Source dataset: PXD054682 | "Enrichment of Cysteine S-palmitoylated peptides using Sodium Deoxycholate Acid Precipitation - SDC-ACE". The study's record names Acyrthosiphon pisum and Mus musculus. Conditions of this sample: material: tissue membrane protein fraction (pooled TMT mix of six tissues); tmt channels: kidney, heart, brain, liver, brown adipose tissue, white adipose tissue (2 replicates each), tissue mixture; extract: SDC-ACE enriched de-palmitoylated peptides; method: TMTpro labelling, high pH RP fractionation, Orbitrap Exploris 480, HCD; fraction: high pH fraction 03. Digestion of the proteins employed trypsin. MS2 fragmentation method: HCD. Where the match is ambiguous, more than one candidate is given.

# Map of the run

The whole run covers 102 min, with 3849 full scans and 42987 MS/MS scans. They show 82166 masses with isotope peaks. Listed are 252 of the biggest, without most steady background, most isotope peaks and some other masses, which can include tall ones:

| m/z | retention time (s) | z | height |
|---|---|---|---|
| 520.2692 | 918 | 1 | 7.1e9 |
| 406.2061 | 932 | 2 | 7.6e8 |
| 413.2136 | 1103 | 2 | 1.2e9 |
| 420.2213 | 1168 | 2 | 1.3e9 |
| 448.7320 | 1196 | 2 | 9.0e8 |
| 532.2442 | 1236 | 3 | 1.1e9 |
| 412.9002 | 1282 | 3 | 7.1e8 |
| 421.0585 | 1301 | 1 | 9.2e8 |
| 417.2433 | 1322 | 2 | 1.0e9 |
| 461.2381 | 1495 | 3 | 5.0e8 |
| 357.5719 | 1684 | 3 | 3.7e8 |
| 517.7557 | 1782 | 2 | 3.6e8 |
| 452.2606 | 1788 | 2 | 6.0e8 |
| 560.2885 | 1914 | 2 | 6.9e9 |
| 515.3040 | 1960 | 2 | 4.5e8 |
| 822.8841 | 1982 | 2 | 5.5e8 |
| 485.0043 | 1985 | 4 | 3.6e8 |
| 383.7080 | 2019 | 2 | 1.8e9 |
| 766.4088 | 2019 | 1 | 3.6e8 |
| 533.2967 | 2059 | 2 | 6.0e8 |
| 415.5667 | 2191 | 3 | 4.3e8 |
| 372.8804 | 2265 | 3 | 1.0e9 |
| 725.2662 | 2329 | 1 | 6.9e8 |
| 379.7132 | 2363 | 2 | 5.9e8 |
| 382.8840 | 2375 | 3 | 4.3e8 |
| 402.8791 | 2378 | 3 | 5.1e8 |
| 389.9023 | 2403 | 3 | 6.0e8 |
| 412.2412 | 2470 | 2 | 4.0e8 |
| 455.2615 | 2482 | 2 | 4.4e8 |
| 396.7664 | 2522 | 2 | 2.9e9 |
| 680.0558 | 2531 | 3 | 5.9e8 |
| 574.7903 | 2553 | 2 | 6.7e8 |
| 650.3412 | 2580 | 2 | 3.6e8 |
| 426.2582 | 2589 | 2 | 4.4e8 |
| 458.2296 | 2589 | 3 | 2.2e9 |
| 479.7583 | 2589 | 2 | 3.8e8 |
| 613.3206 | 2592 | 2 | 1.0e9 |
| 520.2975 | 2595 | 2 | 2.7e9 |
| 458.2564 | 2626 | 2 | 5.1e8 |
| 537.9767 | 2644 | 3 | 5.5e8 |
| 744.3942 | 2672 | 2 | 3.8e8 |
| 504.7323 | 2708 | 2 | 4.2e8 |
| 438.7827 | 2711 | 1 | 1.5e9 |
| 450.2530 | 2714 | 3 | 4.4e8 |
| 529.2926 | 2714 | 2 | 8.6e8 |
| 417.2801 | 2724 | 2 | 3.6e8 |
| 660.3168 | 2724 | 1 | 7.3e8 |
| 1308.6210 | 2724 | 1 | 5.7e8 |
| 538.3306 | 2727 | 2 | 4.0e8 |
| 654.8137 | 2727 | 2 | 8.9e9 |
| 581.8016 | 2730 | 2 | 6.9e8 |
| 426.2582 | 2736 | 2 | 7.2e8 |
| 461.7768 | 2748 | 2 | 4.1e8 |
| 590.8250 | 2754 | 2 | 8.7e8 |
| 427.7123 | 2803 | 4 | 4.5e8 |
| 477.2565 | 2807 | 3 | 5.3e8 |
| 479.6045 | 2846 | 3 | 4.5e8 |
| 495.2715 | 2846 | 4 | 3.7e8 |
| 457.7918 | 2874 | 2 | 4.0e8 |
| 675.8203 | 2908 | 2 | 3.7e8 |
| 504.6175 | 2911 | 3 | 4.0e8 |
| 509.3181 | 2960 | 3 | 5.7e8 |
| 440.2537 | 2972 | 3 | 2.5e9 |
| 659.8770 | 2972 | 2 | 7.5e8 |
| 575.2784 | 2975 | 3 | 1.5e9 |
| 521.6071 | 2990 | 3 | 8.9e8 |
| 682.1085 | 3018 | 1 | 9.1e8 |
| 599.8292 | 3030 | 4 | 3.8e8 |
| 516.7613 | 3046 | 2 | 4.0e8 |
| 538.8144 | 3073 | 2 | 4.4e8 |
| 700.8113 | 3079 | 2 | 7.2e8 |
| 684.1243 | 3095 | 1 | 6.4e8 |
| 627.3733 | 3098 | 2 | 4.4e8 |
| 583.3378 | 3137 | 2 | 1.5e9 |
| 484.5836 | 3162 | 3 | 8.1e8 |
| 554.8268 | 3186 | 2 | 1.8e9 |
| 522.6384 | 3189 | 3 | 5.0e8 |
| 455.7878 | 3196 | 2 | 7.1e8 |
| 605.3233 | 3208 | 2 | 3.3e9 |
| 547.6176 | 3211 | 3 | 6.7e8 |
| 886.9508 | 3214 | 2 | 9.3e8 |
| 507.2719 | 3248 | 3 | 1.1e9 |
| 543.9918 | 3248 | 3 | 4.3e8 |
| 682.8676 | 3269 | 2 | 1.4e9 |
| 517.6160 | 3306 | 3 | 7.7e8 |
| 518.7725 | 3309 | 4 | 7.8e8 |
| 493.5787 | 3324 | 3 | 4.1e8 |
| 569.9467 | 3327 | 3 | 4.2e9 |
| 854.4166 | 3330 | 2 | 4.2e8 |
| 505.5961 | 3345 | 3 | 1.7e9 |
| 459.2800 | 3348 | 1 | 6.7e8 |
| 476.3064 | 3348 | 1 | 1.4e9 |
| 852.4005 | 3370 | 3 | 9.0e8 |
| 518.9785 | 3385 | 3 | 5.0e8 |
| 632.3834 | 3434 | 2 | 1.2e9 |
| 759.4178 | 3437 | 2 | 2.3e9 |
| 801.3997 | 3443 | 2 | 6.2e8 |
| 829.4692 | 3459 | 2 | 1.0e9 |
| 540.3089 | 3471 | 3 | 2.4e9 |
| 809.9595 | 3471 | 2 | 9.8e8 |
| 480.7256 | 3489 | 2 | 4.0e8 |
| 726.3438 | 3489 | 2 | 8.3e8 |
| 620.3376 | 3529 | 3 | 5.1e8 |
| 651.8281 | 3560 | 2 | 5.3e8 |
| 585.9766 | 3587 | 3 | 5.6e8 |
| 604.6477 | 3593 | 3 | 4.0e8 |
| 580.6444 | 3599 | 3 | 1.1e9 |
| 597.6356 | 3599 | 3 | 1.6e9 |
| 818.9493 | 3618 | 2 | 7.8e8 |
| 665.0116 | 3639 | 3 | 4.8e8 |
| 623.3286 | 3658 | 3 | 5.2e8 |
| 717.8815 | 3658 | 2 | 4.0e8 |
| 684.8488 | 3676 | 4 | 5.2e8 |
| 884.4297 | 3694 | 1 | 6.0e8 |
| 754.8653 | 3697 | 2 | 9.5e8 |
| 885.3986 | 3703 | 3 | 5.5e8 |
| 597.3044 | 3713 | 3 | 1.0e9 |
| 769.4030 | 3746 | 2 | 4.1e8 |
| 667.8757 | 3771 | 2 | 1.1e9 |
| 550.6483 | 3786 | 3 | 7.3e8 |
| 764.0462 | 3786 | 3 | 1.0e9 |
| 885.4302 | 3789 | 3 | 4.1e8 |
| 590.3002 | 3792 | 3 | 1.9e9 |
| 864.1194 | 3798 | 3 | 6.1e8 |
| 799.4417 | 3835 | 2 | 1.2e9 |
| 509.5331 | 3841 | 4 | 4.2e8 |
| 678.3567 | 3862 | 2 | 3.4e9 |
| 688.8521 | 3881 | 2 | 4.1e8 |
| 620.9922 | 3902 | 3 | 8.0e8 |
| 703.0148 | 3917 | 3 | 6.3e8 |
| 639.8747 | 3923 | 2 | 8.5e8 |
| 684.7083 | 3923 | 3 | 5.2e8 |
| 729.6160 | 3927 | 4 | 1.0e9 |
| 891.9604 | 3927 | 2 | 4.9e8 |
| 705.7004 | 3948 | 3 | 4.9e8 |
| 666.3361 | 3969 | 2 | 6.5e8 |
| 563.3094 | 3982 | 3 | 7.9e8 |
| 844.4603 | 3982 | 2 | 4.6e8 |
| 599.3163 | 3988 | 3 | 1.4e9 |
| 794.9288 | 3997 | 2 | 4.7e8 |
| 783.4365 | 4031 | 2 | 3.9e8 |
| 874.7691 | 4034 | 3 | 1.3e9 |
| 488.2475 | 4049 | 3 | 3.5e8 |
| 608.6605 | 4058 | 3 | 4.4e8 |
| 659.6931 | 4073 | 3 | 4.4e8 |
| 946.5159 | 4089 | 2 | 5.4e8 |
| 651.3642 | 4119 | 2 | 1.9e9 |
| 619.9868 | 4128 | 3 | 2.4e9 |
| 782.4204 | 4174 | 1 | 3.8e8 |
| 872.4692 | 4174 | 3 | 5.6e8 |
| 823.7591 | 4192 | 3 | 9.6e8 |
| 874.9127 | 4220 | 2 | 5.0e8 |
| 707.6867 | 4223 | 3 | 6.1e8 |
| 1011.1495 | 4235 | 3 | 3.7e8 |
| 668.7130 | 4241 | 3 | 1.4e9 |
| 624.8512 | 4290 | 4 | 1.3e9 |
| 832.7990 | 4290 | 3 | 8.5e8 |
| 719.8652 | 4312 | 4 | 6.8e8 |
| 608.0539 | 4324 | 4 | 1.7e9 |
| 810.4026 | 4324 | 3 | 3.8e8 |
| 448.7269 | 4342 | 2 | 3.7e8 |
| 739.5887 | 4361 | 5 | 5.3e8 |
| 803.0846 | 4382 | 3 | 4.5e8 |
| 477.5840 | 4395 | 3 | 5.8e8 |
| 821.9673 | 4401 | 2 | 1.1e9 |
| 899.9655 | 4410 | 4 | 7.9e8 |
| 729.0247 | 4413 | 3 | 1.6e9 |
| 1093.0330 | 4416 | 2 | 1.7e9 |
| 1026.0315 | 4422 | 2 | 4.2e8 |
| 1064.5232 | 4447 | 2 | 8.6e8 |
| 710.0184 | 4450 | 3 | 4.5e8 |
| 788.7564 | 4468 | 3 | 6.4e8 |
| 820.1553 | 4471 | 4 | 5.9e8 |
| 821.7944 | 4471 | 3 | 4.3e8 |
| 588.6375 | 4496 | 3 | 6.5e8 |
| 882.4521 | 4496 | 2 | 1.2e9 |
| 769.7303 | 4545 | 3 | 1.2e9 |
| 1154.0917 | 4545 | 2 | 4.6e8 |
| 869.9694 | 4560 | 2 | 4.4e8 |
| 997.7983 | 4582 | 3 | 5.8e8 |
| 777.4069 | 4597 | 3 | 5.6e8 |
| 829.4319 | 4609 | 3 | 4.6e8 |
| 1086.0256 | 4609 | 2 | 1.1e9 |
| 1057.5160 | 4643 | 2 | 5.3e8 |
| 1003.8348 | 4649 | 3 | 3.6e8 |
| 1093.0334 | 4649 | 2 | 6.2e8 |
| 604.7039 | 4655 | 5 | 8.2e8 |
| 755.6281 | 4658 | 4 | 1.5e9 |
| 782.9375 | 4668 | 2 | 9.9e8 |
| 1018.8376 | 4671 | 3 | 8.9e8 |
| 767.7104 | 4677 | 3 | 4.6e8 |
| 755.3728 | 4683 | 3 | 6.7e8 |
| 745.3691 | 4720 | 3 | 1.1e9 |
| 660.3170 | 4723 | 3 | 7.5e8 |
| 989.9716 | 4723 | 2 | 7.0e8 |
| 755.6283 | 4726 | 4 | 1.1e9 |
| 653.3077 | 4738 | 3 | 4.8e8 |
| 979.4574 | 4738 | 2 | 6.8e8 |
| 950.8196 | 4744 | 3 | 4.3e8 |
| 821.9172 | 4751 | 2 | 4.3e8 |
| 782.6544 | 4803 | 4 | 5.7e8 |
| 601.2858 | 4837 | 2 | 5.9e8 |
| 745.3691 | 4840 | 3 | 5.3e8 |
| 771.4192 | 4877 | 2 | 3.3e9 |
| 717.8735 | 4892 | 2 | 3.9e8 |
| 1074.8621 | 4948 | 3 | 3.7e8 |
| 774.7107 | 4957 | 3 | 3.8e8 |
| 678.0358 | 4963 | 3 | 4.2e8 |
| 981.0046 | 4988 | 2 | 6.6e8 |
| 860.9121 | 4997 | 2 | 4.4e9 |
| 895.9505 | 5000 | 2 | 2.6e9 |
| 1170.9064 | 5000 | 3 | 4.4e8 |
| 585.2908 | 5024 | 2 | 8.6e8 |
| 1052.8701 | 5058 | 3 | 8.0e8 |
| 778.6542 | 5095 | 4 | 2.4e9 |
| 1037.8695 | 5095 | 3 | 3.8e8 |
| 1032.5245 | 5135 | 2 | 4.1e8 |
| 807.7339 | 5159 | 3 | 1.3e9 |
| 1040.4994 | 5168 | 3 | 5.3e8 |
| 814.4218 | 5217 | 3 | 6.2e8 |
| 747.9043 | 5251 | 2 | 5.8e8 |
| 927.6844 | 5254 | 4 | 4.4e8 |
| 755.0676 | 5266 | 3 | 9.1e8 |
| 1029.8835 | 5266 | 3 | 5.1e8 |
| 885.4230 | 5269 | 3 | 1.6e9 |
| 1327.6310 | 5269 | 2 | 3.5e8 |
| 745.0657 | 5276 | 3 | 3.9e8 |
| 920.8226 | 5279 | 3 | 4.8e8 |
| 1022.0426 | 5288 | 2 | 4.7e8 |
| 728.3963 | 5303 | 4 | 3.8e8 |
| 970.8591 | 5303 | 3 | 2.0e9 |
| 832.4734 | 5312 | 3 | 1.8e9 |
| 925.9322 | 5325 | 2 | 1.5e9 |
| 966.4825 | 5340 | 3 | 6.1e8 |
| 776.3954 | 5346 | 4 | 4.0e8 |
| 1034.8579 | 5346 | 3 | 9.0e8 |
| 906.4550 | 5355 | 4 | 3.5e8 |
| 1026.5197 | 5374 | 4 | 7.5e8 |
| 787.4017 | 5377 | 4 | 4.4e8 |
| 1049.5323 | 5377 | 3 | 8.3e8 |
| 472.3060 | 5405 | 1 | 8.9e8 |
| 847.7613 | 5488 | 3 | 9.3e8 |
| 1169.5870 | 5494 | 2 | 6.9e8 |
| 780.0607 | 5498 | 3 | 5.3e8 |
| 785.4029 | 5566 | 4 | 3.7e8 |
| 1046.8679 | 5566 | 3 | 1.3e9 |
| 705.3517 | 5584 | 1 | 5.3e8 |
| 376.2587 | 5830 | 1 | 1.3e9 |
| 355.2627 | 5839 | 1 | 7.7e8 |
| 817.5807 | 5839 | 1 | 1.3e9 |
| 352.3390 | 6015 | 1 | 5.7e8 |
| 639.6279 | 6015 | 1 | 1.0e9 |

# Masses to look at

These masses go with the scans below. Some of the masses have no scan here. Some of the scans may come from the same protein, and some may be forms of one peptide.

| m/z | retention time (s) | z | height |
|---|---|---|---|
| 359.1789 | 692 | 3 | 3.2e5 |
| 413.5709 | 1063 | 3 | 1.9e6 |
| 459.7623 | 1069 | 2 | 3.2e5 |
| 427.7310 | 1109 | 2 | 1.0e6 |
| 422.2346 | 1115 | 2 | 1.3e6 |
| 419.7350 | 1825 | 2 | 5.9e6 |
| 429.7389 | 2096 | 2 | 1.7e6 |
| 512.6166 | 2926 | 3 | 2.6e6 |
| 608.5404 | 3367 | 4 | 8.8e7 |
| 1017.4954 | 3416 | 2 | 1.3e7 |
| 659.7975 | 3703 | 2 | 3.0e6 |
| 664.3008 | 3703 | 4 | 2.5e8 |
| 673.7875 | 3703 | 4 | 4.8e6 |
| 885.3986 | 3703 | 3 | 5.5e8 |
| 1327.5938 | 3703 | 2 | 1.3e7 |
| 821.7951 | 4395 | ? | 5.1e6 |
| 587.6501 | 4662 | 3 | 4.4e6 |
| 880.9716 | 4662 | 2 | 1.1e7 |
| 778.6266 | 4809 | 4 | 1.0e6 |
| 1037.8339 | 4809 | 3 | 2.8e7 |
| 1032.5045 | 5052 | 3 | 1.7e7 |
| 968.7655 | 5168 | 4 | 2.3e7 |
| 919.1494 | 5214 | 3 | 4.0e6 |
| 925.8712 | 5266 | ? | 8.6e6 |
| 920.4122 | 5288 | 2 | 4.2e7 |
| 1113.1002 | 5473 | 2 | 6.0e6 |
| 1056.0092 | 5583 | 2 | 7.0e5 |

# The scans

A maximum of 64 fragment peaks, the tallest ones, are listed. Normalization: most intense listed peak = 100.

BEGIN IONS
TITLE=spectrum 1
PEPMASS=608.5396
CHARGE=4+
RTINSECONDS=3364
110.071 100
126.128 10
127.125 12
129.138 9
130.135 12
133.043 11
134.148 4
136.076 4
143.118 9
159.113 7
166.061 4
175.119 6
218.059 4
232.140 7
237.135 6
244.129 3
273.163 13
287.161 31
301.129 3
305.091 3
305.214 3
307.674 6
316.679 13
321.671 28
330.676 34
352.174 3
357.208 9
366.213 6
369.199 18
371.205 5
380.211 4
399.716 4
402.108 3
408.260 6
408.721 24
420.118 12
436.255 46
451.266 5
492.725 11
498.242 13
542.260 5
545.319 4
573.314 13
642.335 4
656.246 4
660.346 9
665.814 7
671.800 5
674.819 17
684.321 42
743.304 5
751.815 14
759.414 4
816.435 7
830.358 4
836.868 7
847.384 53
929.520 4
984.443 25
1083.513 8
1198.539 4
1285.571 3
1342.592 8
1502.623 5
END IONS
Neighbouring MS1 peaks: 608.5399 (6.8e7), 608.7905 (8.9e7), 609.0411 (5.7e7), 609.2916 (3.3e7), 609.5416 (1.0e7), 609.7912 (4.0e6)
Peptide matches: no peptide assigned

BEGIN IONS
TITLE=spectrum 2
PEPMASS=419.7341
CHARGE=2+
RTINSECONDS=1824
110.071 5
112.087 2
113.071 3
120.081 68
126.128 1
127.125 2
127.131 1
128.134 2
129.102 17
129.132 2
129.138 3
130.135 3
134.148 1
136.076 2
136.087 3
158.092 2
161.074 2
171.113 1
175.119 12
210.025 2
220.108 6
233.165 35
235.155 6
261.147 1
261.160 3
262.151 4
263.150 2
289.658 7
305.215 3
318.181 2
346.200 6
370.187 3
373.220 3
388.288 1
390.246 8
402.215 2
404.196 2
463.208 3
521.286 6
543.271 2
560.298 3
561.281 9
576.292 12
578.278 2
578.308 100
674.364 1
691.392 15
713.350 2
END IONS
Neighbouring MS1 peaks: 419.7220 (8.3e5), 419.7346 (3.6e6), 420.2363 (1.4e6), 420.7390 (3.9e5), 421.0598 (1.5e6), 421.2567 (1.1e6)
Peptide matches:
* FIGMKSR, 99%
Protein: Argininosuccinate synthase (Ass1, P16460)
Annotation:
112.09 → immonium R-NH3
120.08 → immonium F
158.09 → y1-NH3
171.11 → internal IG
175.12 → y1
233.17 → a2
261.15 → y4²⁺
261.16 → b2
262.15 → y2
289.66 → y5²⁺
318.18 → b3
346.20 → y6²⁺
373.22 → y3-NH3
390.25 → y3
404.20 → internal GMKS
521.29 → y4
561.28 → y5-NH3
578.31 → y5
674.36 → y6-NH3
691.39 → y6

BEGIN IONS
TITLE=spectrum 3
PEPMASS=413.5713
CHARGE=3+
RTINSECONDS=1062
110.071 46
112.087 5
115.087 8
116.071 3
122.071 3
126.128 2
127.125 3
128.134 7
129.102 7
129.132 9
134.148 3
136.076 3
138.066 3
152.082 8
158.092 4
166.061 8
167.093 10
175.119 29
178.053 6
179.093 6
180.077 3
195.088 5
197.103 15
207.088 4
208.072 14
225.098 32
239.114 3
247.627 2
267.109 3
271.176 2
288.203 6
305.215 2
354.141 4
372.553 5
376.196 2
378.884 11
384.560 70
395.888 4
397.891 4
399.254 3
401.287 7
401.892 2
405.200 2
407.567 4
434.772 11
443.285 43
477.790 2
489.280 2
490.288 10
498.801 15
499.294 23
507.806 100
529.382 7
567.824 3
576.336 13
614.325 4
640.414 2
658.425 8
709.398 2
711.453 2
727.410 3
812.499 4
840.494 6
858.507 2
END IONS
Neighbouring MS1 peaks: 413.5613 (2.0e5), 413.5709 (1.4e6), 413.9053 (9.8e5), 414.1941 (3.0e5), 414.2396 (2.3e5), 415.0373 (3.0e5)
Peptide matches:
* SHEAREKLLR, 99%
Protein: Sorting and assembly machinery component 50 homolog (Samm50, Q8BGH2)
Annotation:
110.07 → immonium H
112.09 → immonium R-NH3
158.09 → y1-NH3
175.12 → y1
197.10 → a2
207.09 → b2-H2O
225.10 → b2
239.11 → internal HE-CO
267.11 → internal HE
271.18 → y2-NH3
288.20 → y2
354.14 → b3
384.56 → y9³⁺
399.25 → y6-NH3²⁺
401.29 → y3
407.57 → precursor-H2O³⁺
434.77 → y7-NH3²⁺
443.29 → y7²⁺
498.80 → y8-H2O²⁺
499.29 → y8-NH3²⁺
507.81 → y8²⁺
529.38 → y4
567.82 → y9-NH3²⁺
576.34 → y9²⁺
640.41 → y5-H2O
658.43 → y5

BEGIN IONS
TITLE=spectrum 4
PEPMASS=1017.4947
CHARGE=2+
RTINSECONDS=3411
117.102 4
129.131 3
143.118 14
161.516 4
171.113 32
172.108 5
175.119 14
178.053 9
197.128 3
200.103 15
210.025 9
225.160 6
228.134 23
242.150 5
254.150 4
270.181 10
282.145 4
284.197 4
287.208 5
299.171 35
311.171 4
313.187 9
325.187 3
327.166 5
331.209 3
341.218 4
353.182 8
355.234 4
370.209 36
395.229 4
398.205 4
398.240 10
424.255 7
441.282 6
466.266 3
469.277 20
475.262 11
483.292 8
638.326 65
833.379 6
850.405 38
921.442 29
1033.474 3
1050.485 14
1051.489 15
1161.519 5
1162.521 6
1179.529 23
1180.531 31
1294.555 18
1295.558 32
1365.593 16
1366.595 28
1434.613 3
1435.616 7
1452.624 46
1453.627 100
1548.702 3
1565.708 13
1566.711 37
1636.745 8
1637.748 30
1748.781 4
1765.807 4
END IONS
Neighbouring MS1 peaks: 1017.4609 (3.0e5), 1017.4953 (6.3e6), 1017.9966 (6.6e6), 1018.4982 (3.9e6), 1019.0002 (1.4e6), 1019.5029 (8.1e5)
Peptide matches:
* VAVQAISADEEAPDYGSGVR, 99%
Protein: Kinesin-like protein KIF1A (Kif1a, P33173)
Annotation:
143.12 → a2
171.11 → b2
172.11 → internal QA-CO
175.12 → y1
200.10 → internal QA
228.13 → internal VQ
270.18 → b3
299.17 → internal AVQ
313.19 → internal QAI
331.21 → y3
370.21 → internal AVQA
398.24 → b4
441.28 → a5
469.28 → b5
475.26 → y5
638.33 → y6
833.38 → y8-NH3
850.41 → y8
921.44 → y9
1050.49 → y10
1051.49 → y10+i
1161.52 → y11-H2O
1162.52 → y11-H2O+i
1179.53 → y11
1180.53 → y11+i
1294.56 → y12
1365.59 → y13
1434.61 → y14-H2O
1452.62 → y14
1565.71 → y15
1636.75 → y16

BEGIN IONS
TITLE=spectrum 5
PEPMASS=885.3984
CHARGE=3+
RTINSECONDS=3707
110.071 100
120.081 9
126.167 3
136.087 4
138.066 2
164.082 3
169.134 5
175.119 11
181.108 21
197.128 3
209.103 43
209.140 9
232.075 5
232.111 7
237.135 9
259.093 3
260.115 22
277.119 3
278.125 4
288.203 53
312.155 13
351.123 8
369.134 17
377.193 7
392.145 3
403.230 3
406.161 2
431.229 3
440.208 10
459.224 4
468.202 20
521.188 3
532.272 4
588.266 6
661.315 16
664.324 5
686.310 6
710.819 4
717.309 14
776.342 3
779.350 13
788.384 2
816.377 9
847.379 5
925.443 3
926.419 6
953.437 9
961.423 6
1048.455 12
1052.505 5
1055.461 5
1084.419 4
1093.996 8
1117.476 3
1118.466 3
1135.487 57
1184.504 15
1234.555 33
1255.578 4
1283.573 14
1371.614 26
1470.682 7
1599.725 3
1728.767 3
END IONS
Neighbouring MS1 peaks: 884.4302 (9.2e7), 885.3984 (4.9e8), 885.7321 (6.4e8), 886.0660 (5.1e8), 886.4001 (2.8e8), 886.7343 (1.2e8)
Peptide matches:
* HAC(+57.02)VPVDFEEVHVSSNADEEDIR, 99%
Protein: Isocitrate dehydrogenase [NAD] subunit gamma 1, mitochondrial (Idh3g, P70404)
Annotation:
110.07 → immonium H
120.08 → immonium F
169.13 → internal VP-CO
175.12 → y1
181.11 → a2
197.13 → internal VP
209.10 → b2
209.14 → internal VH-CO
232.08 → internal AC(+57.02)
237.14 → internal VH
259.09 → internal EE
277.12 → internal FE
288.20 → y2
312.16 → internal PVD
351.12 → b3-H2O
369.13 → b3
392.15 → internal DFE
403.23 → y3
406.16 → internal FEE
440.21 → a4
459.22 → internal PVDF
468.20 → b4
521.19 → internal DFEE
532.27 → y4
588.27 → internal PVDFE
661.32 → y5
664.32 → b6
686.31 → y12²⁺
710.82 → b12²⁺
717.31 → internal PVDFEE
776.34 → y6
779.35 → b7
847.38 → y7
926.42 → b8
961.42 → y8
1048.46 → y9
1055.46 → b9
1094.00 → y19²⁺
1117.48 → y10-H2O
1118.47 → y10-NH3
1135.49 → y10
1184.50 → b10
1234.56 → y11
1255.58 → a11
1283.57 → b11
1371.61 → y12
1470.68 → y13
1599.73 → y14
1728.77 → y15

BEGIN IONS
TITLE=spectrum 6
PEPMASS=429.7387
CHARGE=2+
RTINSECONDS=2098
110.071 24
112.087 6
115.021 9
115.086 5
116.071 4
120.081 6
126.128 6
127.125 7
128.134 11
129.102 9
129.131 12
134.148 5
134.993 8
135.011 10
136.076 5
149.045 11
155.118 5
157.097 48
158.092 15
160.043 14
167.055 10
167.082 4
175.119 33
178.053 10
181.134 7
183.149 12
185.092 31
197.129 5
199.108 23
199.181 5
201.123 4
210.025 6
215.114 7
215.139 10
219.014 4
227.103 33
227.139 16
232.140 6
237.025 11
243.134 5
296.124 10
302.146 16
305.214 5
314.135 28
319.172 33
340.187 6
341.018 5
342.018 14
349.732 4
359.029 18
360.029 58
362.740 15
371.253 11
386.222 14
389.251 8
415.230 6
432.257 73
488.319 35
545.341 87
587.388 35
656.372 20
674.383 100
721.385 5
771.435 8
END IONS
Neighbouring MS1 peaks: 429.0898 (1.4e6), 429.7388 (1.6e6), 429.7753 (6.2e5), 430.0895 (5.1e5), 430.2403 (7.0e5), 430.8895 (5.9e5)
Peptide matches:
* SPEIISGR, 99%
Protein: Mitochondrial pyruvate carrier 1 (Mpc1, P63030)
Annotation:
112.09 → immonium R-NH3
157.10 → a2
158.09 → y1-NH3
167.08 → b2-H2O
175.12 → y1
185.09 → b2
199.11 → internal PE-CO
201.12 → internal IS
215.11 → y2-NH3
215.14 → internal EI-CO
227.10 → internal PE
232.14 → y2
243.13 → internal EI
296.12 → b3-H2O
302.15 → y3-NH3
314.14 → b3
319.17 → y3
340.19 → internal PEI
386.22 → y7²⁺
415.23 → y4-NH3
432.26 → y4
545.34 → y5
656.37 → y6-H2O
674.38 → y6
771.44 → y7

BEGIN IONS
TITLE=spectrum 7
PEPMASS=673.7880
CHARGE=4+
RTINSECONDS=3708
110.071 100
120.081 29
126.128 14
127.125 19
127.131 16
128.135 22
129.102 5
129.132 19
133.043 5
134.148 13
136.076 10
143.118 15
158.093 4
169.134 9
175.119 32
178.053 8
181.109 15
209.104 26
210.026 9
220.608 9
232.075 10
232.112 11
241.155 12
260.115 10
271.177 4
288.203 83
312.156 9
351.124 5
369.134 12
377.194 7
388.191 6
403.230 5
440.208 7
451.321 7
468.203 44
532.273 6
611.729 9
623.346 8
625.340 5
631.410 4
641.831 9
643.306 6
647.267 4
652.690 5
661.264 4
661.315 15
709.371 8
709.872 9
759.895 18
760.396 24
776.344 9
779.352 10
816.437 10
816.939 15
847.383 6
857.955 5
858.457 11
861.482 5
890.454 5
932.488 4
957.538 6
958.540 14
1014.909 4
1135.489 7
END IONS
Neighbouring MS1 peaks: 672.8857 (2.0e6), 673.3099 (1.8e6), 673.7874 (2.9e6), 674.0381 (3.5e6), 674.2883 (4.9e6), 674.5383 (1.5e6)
Relative to scan 5, this peptide measures about 37.95 Da heavier. Shared peaks include that scan's y1, y2, y3, y4, y5, y6, y7 and y10.
Peptide matches:
* HAC(+57.02)VPVDFEEVHVSSNADEEDIR with a calcium ion in place of two protons (+37.947 Da) (unlocalised), 90%
Protein: Isocitrate dehydrogenase [NAD] subunit gamma 1, mitochondrial (Idh3g, P70404)
Annotation:
110.07 → immonium H
120.08 → immonium F
133.04 → immonium C(cam)
158.09 → y1-NH3
175.12 → y1
181.11 → a2
209.10 → b2
232.08 → internal AC(+57.02)
271.18 → y2-NH3
288.20 → y2
312.16 → internal PVD
351.12 → b3-H2O
369.13 → b3
403.23 → y3
440.21 → a4
468.20 → b4
532.27 → y4
611.73 → b10²⁺
643.31 → y5-H2O
661.26 → b11²⁺
661.32 → y5
776.34 → y6
779.35 → b7
847.38 → y7
1014.91 → y17²⁺
1135.49 → y10

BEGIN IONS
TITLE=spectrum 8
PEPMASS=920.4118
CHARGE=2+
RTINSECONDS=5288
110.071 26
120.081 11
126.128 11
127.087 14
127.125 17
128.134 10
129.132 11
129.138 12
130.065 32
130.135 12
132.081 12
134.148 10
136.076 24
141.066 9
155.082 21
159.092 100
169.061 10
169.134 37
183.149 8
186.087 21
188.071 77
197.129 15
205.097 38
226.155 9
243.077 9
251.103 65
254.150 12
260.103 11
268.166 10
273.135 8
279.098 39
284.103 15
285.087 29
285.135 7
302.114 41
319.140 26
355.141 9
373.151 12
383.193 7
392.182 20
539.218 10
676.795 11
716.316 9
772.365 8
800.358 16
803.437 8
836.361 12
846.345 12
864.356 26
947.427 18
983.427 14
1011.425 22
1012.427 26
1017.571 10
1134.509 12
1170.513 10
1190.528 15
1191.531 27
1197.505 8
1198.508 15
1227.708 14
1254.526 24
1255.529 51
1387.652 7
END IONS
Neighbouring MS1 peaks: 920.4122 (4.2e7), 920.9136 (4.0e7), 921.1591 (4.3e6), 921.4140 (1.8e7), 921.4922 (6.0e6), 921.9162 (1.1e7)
Peptide matches:
* DYLM(+15.99)STHFWGPVANW, 99%
Protein: Mitochondrial pyruvate carrier 1 (Mpc1, P63030)
Annotation:
110.07 → immonium H
120.08 → immonium F
127.09 → internal GP-CO
136.08 → immonium Y
155.08 → internal GP
159.09 → immonium W
169.13 → internal PV-CO
186.09 → internal AN
197.13 → internal PV
205.10 → y1
251.10 → a2
254.15 → internal GPV
268.17 → internal PVA
279.10 → b2
285.14 → internal HF
302.11 → y2-NH3
319.14 → y2
373.15 → y3-NH3
392.18 → b3
539.22 → b4
716.32 → y12-NH3²⁺
772.37 → y13-H2O²⁺
800.36 → b7-CH4SO
836.36 → a7
846.35 → b7-H2O
864.36 → b7
947.43 → b8-CH4SO
983.43 → a8
1011.43 → b8
1012.43 → b8+i
1190.53 → b10-CH4SO
1197.51 → b9
1254.53 → b10

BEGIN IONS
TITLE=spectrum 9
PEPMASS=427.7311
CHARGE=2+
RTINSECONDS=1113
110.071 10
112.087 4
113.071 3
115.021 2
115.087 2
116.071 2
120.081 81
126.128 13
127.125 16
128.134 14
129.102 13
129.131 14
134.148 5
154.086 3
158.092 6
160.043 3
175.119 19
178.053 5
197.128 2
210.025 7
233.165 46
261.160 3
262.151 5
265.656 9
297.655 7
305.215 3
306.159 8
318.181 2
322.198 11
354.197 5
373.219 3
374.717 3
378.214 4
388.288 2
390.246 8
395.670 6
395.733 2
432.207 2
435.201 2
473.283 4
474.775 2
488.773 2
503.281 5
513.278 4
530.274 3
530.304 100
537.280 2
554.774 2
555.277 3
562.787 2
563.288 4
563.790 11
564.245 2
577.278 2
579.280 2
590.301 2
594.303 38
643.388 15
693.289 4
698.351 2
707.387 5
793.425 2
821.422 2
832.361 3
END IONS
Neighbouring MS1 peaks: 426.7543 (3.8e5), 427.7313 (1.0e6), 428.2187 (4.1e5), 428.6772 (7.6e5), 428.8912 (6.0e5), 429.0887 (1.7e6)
Compared with scan 2, this peptide measures about 15.99 Da heavier. The peaks in common include that scan's b2, b3, y1, y2 and y3. Moved by the same mass, divided by the ion's charge: that scan's y4 to 537.28, y5 to 594.30, y5²⁺ to 297.66, y6 to 707.39, y6²⁺ to 354.20.
Peptide matches:
* FIGM(+15.99)KSR, 99%
Protein: Argininosuccinate synthase (Ass1, P16460)
Annotation:
112.09 → immonium R-NH3
120.08 → immonium F
158.09 → y1-NH3
175.12 → y1
233.17 → a2
261.16 → b2
262.15 → y2
265.66 → y5-CH4SO²⁺
297.66 → y5²⁺
318.18 → b3
322.20 → y6-CH4SO²⁺
354.20 → y6²⁺
373.22 → y3-NH3
390.25 → y3
395.73 → precursor-CH4SO²⁺
473.28 → y4-CH4SO
530.30 → y5-CH4SO
537.28 → y4
577.28 → y5-NH3
594.30 → y5
643.39 → y6-CH4SO
707.39 → y6

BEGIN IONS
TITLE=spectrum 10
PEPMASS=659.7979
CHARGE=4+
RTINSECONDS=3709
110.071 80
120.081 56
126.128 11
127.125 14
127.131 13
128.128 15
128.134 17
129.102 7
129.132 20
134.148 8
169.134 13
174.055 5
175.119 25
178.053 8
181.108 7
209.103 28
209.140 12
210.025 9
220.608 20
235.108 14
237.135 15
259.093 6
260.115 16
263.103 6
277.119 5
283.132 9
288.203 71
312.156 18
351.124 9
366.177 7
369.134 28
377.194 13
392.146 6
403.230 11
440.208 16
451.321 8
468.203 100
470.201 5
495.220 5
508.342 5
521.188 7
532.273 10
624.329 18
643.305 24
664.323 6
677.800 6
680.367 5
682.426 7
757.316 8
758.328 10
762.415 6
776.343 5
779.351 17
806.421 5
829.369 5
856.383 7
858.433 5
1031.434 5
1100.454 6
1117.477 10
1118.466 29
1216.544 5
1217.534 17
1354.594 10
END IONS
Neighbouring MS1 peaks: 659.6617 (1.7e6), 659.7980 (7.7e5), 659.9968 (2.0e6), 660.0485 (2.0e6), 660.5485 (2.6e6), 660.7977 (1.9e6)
Relative to scan 5, this peptide measures about 18.01 Da lighter. Shared peaks include scan 5's b3, b4, b6, b7, y1, y2, y3 and y4. Moved by the same mass: that scan's y5 to 643.31, y6 to 758.33, y7 to 829.37, y10 to 1117.48, y11 to 1216.54.
Peptide matches:
* HAC(+57.02)VPVDFEEVHVSSNADE(-18.01)EDIR, 75%
* HAC(+57.02)VPVDFEEVHVSSNAD(-18.01)EEDIR, 10%
Protein: Isocitrate dehydrogenase [NAD] subunit gamma 1, mitochondrial (Idh3g, P70404)
Annotation (top candidate):
110.07 → immonium H
120.08 → immonium F
175.12 → y1
181.11 → a2
209.10 → b2
209.14 → internal VH-CO
235.11 → internal DF-CO
237.14 → internal VH
259.09 → internal EE
263.10 → internal DF
277.12 → internal FE
283.13 → b5²⁺
288.20 → y2
312.16 → internal PVD
351.12 → b3-H2O
366.18 → internal EVH
369.13 → b3
392.15 → internal DFE
403.23 → y3
440.21 → a4
468.20 → b4
495.22 → internal EEVH
521.19 → internal DFEE
532.27 → y4
643.31 → y5
664.32 → b6
758.33 → y6
779.35 → b7
829.37 → y7
1100.45 → y10-NH3
1117.48 → y10
1216.54 → y11

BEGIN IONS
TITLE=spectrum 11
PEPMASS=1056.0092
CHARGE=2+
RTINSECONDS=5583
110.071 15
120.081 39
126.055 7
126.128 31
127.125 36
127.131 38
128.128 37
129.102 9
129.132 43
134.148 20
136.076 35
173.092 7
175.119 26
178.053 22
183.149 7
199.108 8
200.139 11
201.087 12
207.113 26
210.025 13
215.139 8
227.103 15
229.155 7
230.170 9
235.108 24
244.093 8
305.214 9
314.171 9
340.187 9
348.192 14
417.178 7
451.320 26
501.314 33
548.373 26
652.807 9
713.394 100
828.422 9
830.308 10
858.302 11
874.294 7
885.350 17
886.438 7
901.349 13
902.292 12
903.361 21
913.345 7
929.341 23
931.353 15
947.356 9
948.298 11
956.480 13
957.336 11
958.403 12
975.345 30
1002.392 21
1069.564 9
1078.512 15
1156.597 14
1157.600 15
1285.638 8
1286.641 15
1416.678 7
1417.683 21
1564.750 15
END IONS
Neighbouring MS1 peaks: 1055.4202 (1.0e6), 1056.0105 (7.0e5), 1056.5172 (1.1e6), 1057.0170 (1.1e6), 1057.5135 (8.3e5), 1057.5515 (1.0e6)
Peptide matches:
* SFIAEFMESLQDPDLNVR, 99%
Protein: Cullin-associated NEDD8-dissociated protein 2 (Cand2, Q6ZQ73)
Annotation:
120.08 → immonium F
175.12 → y1
207.11 → a2
235.11 → b2
314.17 → internal IAE
348.19 → b3
501.31 → y4
713.39 → y6
828.42 → y7
956.48 → y8
1069.56 → y9
1156.60 → y10
1157.60 → y10+i
1285.64 → y11
1416.68 → y12

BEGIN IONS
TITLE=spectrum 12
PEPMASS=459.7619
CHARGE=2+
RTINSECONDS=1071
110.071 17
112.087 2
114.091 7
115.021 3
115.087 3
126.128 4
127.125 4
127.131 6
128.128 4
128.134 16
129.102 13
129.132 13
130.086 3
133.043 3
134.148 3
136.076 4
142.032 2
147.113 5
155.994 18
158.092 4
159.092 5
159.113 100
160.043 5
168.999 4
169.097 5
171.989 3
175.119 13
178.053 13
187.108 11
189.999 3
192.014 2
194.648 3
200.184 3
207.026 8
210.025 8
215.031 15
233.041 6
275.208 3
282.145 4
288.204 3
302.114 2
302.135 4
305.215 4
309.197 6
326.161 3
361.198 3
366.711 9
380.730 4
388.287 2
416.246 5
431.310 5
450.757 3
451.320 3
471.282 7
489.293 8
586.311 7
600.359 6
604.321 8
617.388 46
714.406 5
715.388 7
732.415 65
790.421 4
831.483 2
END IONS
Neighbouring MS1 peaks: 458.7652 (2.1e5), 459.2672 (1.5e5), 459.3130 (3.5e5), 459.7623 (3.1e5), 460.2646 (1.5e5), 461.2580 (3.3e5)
Peptide matches:
* SVDWRKK, 99%
Protein: Cathepsin L (A0A8R1TES1, Acyrthosiphon pisum)
Annotation:
112.09 → immonium R-NH3
129.10 → y1-H2O
130.09 → y1-NH3
147.11 → y1
159.09 → immonium W
159.11 → a2
169.10 → b2-H2O
187.11 → b2
275.21 → y2
302.11 → internal DW
302.14 → b3
309.20 → y4²⁺
366.71 → y5²⁺
416.25 → y6²⁺
431.31 → y3
450.76 → precursor-H2O²⁺
471.28 → internal WRK
586.31 → internal DWRK
600.36 → y4-NH3
617.39 → y4
714.41 → y5-H2O
715.39 → y5-NH3
732.42 → y5
831.48 → y6

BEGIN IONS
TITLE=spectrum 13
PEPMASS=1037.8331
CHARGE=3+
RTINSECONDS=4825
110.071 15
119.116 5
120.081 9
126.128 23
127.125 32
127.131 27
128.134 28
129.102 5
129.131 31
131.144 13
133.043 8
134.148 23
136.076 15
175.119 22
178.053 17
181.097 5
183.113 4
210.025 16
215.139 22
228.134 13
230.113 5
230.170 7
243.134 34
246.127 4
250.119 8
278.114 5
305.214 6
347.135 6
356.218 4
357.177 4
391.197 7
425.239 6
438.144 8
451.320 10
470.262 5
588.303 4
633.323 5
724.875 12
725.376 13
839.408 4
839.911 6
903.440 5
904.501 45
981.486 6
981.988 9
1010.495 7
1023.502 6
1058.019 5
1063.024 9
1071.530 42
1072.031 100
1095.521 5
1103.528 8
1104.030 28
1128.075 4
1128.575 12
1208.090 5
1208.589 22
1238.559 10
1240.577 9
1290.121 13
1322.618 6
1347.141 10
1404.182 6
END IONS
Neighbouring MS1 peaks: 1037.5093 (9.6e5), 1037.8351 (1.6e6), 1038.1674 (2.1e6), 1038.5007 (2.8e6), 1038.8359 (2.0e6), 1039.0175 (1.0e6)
Peptide matches:
* LELNYC(+57.02)IPM(+15.99)GVQGGDRIC(+57.02)DGVQFGAGIR, 90%
Protein: Sorting and assembly machinery component 50 homolog (Samm50, Q8BGH2)
Annotation:
120.08 → immonium F
133.04 → immonium C(cam)
136.08 → immonium Y
175.12 → y1
215.14 → a2
243.13 → b2
356.22 → b3
357.18 → internal ELN
391.20 → internal LNY
438.14 → internal NYC(+57.02)
470.26 → b4
633.32 → b5
724.88 → y13²⁺
725.38 → y13²⁺+i
839.41 → y16²⁺
839.91 → y16²⁺+i
903.44 → y17²⁺
904.50 → y9
981.49 → y19²⁺
981.99 → y19²⁺+i
1071.53 → y21-CH4SO²⁺
1072.03 → y21-CH4SO²⁺+i
1103.53 → y21²⁺

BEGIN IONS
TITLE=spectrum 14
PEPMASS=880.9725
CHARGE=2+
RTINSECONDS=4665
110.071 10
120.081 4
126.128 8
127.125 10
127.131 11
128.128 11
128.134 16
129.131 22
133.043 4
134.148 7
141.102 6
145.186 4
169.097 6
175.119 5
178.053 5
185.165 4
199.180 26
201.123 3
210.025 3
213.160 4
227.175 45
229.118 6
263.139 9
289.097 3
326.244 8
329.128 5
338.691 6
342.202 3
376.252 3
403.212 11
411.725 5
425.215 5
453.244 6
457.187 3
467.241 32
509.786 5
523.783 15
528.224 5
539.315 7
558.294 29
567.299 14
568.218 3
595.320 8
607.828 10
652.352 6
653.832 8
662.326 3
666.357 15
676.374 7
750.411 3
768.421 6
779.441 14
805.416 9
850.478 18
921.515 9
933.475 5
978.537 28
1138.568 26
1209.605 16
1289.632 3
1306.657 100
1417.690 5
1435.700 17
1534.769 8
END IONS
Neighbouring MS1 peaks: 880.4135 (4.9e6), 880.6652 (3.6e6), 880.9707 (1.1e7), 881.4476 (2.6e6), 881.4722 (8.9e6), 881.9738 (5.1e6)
Peptide matches:
* ILVEPAC(+57.02)GAALAAVYSR, 99%
Protein: L-serine dehydratase/L-threonine deaminase (Sds, Q8VBT2)
Annotation:
133.04 → immonium C(cam)
141.10 → internal PA-CO
169.10 → internal PA
175.12 → y1
185.17 → internal LV-CO
199.18 → a2
201.12 → internal VE-CO
213.16 → internal LV
227.18 → b2
229.12 → internal VE
263.14 → internal VY
289.10 → internal AC(+57.02)G
326.24 → b3
329.13 → internal PAC(+57.02)
342.20 → internal LVE
425.22 → y3
457.19 → internal PAC(+57.02)GA
528.22 → internal PAC(+57.02)GAA
595.32 → y5
653.83 → y13²⁺
666.36 → y6
779.44 → y7
850.48 → y8
921.52 → y9
978.54 → y10
1138.57 → y11
1209.61 → y12
1289.63 → y13-NH3
1306.66 → y13
1417.69 → y14-H2O
1435.70 → y14
1534.77 → y15

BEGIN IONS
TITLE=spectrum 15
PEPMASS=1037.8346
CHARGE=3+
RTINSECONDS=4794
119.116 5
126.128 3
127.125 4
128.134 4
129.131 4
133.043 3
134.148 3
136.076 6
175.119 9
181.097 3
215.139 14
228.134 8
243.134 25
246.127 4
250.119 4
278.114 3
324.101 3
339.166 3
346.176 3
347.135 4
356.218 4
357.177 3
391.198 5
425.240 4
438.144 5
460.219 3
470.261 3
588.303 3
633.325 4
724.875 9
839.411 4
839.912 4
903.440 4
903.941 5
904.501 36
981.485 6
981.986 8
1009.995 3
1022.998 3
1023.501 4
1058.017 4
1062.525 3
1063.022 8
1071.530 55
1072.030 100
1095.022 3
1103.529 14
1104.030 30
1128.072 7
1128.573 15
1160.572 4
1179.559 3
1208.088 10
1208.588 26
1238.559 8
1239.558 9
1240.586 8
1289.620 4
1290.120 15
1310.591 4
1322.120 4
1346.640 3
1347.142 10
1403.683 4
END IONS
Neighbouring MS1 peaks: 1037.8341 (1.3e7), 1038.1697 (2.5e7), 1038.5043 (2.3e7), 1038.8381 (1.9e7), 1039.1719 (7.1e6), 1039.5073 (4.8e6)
Same precursor as scan 13. Recurring here: scan 13's b5, y1, y9, y13²⁺, y16²⁺, y17²⁺, y19²⁺ and y21²⁺.
Peptide matches:
* LELNYC(+57.02)IPM(+15.99)GVQGGDRIC(+57.02)DGVQFGAGIR, 90%
Protein: Sorting and assembly machinery component 50 homolog (Samm50, Q8BGH2)
Annotation:
133.04 → immonium C(cam)
136.08 → immonium Y
175.12 → y1
215.14 → a2
243.13 → b2
339.17 → internal ELN-H2O
356.22 → b3
357.18 → internal ELN
391.20 → internal LNY
438.14 → internal NYC(+57.02)
470.26 → b4
633.33 → b5
724.88 → y13²⁺
839.41 → y16²⁺
839.91 → y16²⁺+i
903.44 → y17²⁺
903.94 → y17²⁺+i
904.50 → y9
981.49 → y19²⁺
981.99 → y19²⁺+i
1071.53 → y21-CH4SO²⁺
1072.03 → y21-CH4SO²⁺+i
1095.02 → y21-NH3²⁺
1103.53 → y21²⁺
1104.03 → y21²⁺+i
1179.56 → y11

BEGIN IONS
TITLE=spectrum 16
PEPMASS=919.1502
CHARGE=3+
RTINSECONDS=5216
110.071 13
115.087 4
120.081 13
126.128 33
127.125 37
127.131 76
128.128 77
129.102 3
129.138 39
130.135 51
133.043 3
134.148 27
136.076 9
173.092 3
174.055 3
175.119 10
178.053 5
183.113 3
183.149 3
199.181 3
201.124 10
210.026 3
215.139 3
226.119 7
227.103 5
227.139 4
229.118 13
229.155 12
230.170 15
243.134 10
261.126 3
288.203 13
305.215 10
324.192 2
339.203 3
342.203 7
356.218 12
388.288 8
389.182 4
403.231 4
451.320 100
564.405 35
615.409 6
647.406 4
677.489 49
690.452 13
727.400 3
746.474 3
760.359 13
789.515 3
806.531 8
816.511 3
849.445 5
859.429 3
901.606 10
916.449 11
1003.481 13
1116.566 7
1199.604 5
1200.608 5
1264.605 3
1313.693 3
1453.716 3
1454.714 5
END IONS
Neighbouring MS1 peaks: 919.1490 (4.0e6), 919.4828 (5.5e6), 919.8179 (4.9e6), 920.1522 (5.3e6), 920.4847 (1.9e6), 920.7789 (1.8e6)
Peptide matches:
* EVILSGGAINSPQLLM(+15.99)LSGVGNADDLR, 90%
Protein: Choline dehydrogenase, mitochondrial (Chdh, Q8BJ64)
Annotation:
175.12 → y1
201.12 → a2
229.12 → b2
288.20 → y2
324.19 → b3-H2O
342.20 → b3
403.23 → y3
727.40 → b8
760.36 → y7
859.43 → y8
916.45 → y9
1003.48 → y10
1116.57 → y11
1199.60 → y12-CH4SO
1200.61 → y12-CH4SO+i
1313.69 → y26²⁺

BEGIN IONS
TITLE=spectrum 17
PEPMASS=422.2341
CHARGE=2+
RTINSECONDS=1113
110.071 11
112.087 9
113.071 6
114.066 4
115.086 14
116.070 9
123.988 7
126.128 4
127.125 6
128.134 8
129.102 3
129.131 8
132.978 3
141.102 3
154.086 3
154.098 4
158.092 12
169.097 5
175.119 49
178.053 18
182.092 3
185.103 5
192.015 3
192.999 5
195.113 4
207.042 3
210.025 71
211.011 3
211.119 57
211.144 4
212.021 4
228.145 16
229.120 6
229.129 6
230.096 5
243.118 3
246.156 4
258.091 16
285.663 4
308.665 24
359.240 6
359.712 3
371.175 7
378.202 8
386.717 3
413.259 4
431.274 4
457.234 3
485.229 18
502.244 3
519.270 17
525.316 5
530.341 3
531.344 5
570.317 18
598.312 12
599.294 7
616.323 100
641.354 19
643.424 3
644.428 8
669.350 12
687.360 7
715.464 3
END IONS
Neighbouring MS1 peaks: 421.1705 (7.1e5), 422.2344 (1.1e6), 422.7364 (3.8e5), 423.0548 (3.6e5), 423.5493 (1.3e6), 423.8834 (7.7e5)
Peptide matches:
* ARPC(+57.02)IAR, 99%
Protein: Argininosuccinate synthase (Ass1, P16460)
Annotation:
112.09 → immonium R-NH3
158.09 → y1-NH3
175.12 → y1
211.12 → b2-NH3
228.15 → b2
229.13 → y2-NH3
230.10 → internal PC(+57.02)-CO
243.12 → b4²⁺
246.16 → y2
258.09 → internal PC(+57.02)
308.67 → y5²⁺
359.24 → y3
371.18 → internal PC(+57.02)I
378.20 → y6-NH3²⁺
386.72 → y6²⁺
457.23 → a4
485.23 → b4
502.24 → y4-NH3
519.27 → y4
570.32 → a5
598.31 → b5
599.29 → y5-NH3
616.32 → y5
641.35 → a6
669.35 → b6

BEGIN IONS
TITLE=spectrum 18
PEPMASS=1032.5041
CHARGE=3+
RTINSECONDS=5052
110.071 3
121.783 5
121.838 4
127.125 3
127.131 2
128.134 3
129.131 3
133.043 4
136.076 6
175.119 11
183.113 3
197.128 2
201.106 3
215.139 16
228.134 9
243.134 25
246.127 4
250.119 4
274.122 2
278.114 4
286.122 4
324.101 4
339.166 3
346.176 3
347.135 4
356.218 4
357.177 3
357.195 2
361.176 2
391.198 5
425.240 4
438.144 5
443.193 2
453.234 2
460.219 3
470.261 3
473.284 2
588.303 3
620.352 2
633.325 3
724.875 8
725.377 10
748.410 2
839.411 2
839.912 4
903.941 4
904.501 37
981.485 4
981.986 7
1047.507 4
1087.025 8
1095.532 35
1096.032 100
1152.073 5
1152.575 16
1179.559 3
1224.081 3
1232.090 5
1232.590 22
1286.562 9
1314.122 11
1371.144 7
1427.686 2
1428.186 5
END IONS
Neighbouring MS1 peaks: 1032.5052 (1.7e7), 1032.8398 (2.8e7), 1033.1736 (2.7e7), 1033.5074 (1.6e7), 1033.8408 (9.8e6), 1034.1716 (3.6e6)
Compared with scan 13, the neutral mass is about 15.99 Da lighter. Shared peaks include that scan's b3, b4, b5, y1, y9, y13²⁺, y16²⁺ and y19²⁺. Shifted by that mass, divided by the ion's charge: that scan's y21²⁺ to 1095.53.
Peptide matches:
* LELNYC(+57.02)IPMGVQGGDRIC(+57.02)DGVQFGAGIR, 99%
Protein: Sorting and assembly machinery component 50 homolog (Samm50, Q8BGH2)
Annotation:
133.04 → immonium C(cam)
136.08 → immonium Y
175.12 → y1
215.14 → a2
243.13 → b2
286.12 → internal PMG
339.17 → internal ELN-H2O
356.22 → b3
357.18 → internal ELN
391.20 → internal LNY
438.14 → internal NYC(+57.02)
453.23 → b4-NH3
470.26 → b4
473.28 → y5
620.35 → y6
633.33 → b5
724.88 → y13²⁺
725.38 → y13²⁺+i
748.41 → y7
839.41 → y16²⁺
839.91 → y16²⁺+i
904.50 → y9
981.49 → y19²⁺
981.99 → y19²⁺+i
1087.03 → y21-NH3²⁺
1095.53 → y21²⁺
1152.07 → y22²⁺
1179.56 → y11
1232.09 → y23²⁺

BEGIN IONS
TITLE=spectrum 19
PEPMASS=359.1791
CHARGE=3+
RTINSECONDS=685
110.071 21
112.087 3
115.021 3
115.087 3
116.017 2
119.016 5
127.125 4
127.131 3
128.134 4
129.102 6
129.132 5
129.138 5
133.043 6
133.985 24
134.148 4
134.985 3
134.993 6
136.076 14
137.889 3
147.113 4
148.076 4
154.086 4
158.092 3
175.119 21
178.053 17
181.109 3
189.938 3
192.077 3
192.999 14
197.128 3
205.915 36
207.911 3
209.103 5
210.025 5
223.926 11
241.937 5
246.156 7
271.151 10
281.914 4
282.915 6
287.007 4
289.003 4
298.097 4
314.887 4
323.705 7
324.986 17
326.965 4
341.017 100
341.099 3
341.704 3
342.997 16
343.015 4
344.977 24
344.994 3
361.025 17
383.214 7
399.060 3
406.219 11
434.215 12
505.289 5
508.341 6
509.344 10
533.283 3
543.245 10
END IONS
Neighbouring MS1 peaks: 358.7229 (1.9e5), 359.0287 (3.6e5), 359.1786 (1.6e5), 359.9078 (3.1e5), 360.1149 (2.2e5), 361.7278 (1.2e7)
Peptide matches:
* RNYVC(+57.02)HAR, 99%
Protein: Interleukin-1 receptor accessory protein (Il1rap, Q61730)
Annotation:
110.07 → immonium H
112.09 → immonium R-NH3
133.04 → immonium C(cam)
136.08 → immonium Y
158.09 → y1-NH3
175.12 → y1
246.16 → y2
271.15 → b2
383.21 → y3
406.22 → a3
434.22 → b3
505.29 → a4
533.28 → b4
543.25 → y4

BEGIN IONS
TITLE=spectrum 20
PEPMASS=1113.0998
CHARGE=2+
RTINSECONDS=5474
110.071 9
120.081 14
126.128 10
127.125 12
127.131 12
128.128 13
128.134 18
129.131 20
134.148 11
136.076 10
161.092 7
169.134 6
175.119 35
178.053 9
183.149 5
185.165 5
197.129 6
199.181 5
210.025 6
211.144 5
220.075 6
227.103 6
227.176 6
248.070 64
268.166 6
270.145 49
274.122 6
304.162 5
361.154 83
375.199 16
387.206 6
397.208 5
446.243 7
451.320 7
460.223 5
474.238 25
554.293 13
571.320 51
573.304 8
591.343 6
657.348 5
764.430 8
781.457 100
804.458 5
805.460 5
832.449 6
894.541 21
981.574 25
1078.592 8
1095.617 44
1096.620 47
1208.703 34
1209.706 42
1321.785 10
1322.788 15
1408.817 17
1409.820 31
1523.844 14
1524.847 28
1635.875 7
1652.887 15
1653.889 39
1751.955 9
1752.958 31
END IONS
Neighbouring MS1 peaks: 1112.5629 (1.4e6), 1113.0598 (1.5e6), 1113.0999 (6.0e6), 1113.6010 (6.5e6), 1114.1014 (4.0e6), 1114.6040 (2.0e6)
Peptide matches:
* SC(+57.02)LIVEDSLLNSLPLPVAER, 99%
Protein: Volume-regulated anion channel subunit LRRC8B (Lrrc8b, Q5DU41)
Annotation:
169.13 → internal PV-CO
175.12 → y1
183.15 → internal LP-CO
197.13 → internal PV
199.18 → internal LI-CO
211.14 → internal LP
220.08 → a2
227.18 → internal LI
248.07 → b2
268.17 → internal PVA
274.12 → internal C(+57.02)L
304.16 → y2
361.15 → b3
375.20 → y3
387.21 → internal C(+57.02)LI
397.21 → internal PVAE
446.24 → a4
474.24 → b4
554.29 → y5-NH3
571.32 → y5
573.30 → b5
764.43 → y7-NH3
781.46 → y7
894.54 → y8
981.57 → y9
1078.59 → y10-NH3
1095.62 → y10
1096.62 → y10+i
1208.70 → y11
1209.71 → y11+i
1321.79 → y12
1322.79 → y12+i
1408.82 → y13
1523.84 → y14
1652.89 → y15

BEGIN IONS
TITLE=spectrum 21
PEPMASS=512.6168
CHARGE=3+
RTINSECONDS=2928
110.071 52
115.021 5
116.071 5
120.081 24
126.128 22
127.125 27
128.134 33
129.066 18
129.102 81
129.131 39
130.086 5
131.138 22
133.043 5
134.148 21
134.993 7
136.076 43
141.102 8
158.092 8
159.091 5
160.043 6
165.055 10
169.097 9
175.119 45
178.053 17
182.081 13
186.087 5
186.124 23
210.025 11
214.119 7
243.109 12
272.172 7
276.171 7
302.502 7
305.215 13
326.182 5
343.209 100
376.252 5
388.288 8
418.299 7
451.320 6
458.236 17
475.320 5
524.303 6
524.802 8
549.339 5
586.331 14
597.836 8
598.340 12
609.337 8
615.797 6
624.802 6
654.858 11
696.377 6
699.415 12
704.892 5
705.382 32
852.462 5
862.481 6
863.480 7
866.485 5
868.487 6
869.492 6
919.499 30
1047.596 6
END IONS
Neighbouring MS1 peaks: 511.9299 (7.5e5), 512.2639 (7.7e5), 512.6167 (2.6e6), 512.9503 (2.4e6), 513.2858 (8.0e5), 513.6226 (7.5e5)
Peptide matches:
* GANVFKGYLKDPAR, 99%
Protein: Long-chain-fatty-acid--CoA ligase 1 (Acsl1, P41216)
Annotation:
120.08 → immonium F
129.07 → b2
136.08 → immonium Y
158.09 → y1-NH3
175.12 → y1
243.11 → b3
326.18 → y3-NH3
343.21 → y3
458.24 → y4
524.30 → y9²⁺
524.80 → y9²⁺+i
586.33 → y5
597.84 → y10²⁺
598.34 → y10²⁺+i
699.42 → y6
862.48 → y7
919.50 → y8
1047.60 → y9

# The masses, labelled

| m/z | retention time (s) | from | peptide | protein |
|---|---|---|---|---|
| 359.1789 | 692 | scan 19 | RNYVC(+57.02)HAR | Il1rap |
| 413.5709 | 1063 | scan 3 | SHEAREKLLR | Samm50 |
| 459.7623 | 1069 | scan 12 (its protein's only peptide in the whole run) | SVDWRKK | Cathepsin L (A0A8R1TES1) (rests on one peptide) |
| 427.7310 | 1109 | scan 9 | FIGM(+15.99)KSR | Ass1 |
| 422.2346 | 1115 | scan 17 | ARPC(+57.02)IAR | Ass1 |
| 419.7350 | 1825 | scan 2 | FIGMKSR | Ass1 |
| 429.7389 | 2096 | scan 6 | SPEIISGR | Mpc1 |
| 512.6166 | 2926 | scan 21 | GANVFKGYLKDPAR | Acsl1 |
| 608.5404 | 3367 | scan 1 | unlabelled | - |
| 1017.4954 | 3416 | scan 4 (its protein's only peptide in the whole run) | VAVQAISADEEAPDYGSGVR | Kif1a (rests on one peptide) |
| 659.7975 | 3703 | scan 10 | HAC(+57.02)VPVDFEEVHVSSNADE(-18.01)EDIR (site uncertain) | Idh3g |
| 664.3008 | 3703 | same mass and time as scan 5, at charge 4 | HAC(+57.02)VPVDFEEVHVSSNADEEDIR | Idh3g |
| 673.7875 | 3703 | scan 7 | HAC(+57.02)VPVDFEEVHVSSNADEEDIR with a calcium ion in place of two protons (+37.947 Da) (unlocalised) | Idh3g |
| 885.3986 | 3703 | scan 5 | HAC(+57.02)VPVDFEEVHVSSNADEEDIR | Idh3g |
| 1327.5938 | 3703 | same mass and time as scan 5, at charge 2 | HAC(+57.02)VPVDFEEVHVSSNADEEDIR | Idh3g |
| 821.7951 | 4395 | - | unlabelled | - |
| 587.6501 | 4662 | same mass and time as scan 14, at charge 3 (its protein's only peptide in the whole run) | ILVEPAC(+57.02)GAALAAVYSR | Sds (rests on one peptide) |
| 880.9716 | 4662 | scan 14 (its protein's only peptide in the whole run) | ILVEPAC(+57.02)GAALAAVYSR | Sds (rests on one peptide) |
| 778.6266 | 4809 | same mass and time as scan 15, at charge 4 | LELNYC(+57.02)IPM(+15.99)GVQGGDRIC(+57.02)DGVQFGAGIR | Samm50 |
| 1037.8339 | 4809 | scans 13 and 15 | LELNYC(+57.02)IPM(+15.99)GVQGGDRIC(+57.02)DGVQFGAGIR | Samm50 |
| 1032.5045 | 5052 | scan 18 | LELNYC(+57.02)IPMGVQGGDRIC(+57.02)DGVQFGAGIR | Samm50 |
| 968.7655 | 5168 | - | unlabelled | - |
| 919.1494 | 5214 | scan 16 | EVILSGGAINSPQLLM(+15.99)LSGVGNADDLR | Chdh |
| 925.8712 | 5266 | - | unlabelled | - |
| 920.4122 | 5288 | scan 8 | DYLM(+15.99)STHFWGPVANW | Mpc1 |
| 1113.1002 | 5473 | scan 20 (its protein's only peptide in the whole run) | SC(+57.02)LIVEDSLLNSLPLPVAER | Lrrc8b (rests on one peptide) |
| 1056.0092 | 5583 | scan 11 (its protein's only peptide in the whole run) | SFIAEFMESLQDPDLNVR | Cand2 (rests on one peptide) |

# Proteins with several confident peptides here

- Scans 2, 9 and 17: 2 peptides of Argininosuccinate synthase (Ass1, P16460). These scans cover residues 94-100 and 273-279 of its 412 residues.
- Scans 3, 13, 15 and 18: 2 peptides of Sorting and assembly machinery component 50 homolog (Samm50, Q8BGH2). These scans cover residues 83-92 and 440-467 of its 469 residues.
- Scans 6 and 8: 2 peptides of Mitochondrial pyruvate carrier 1 (Mpc1, P63030). These scans cover residues 20-34 and 47-54 of its 109 residues.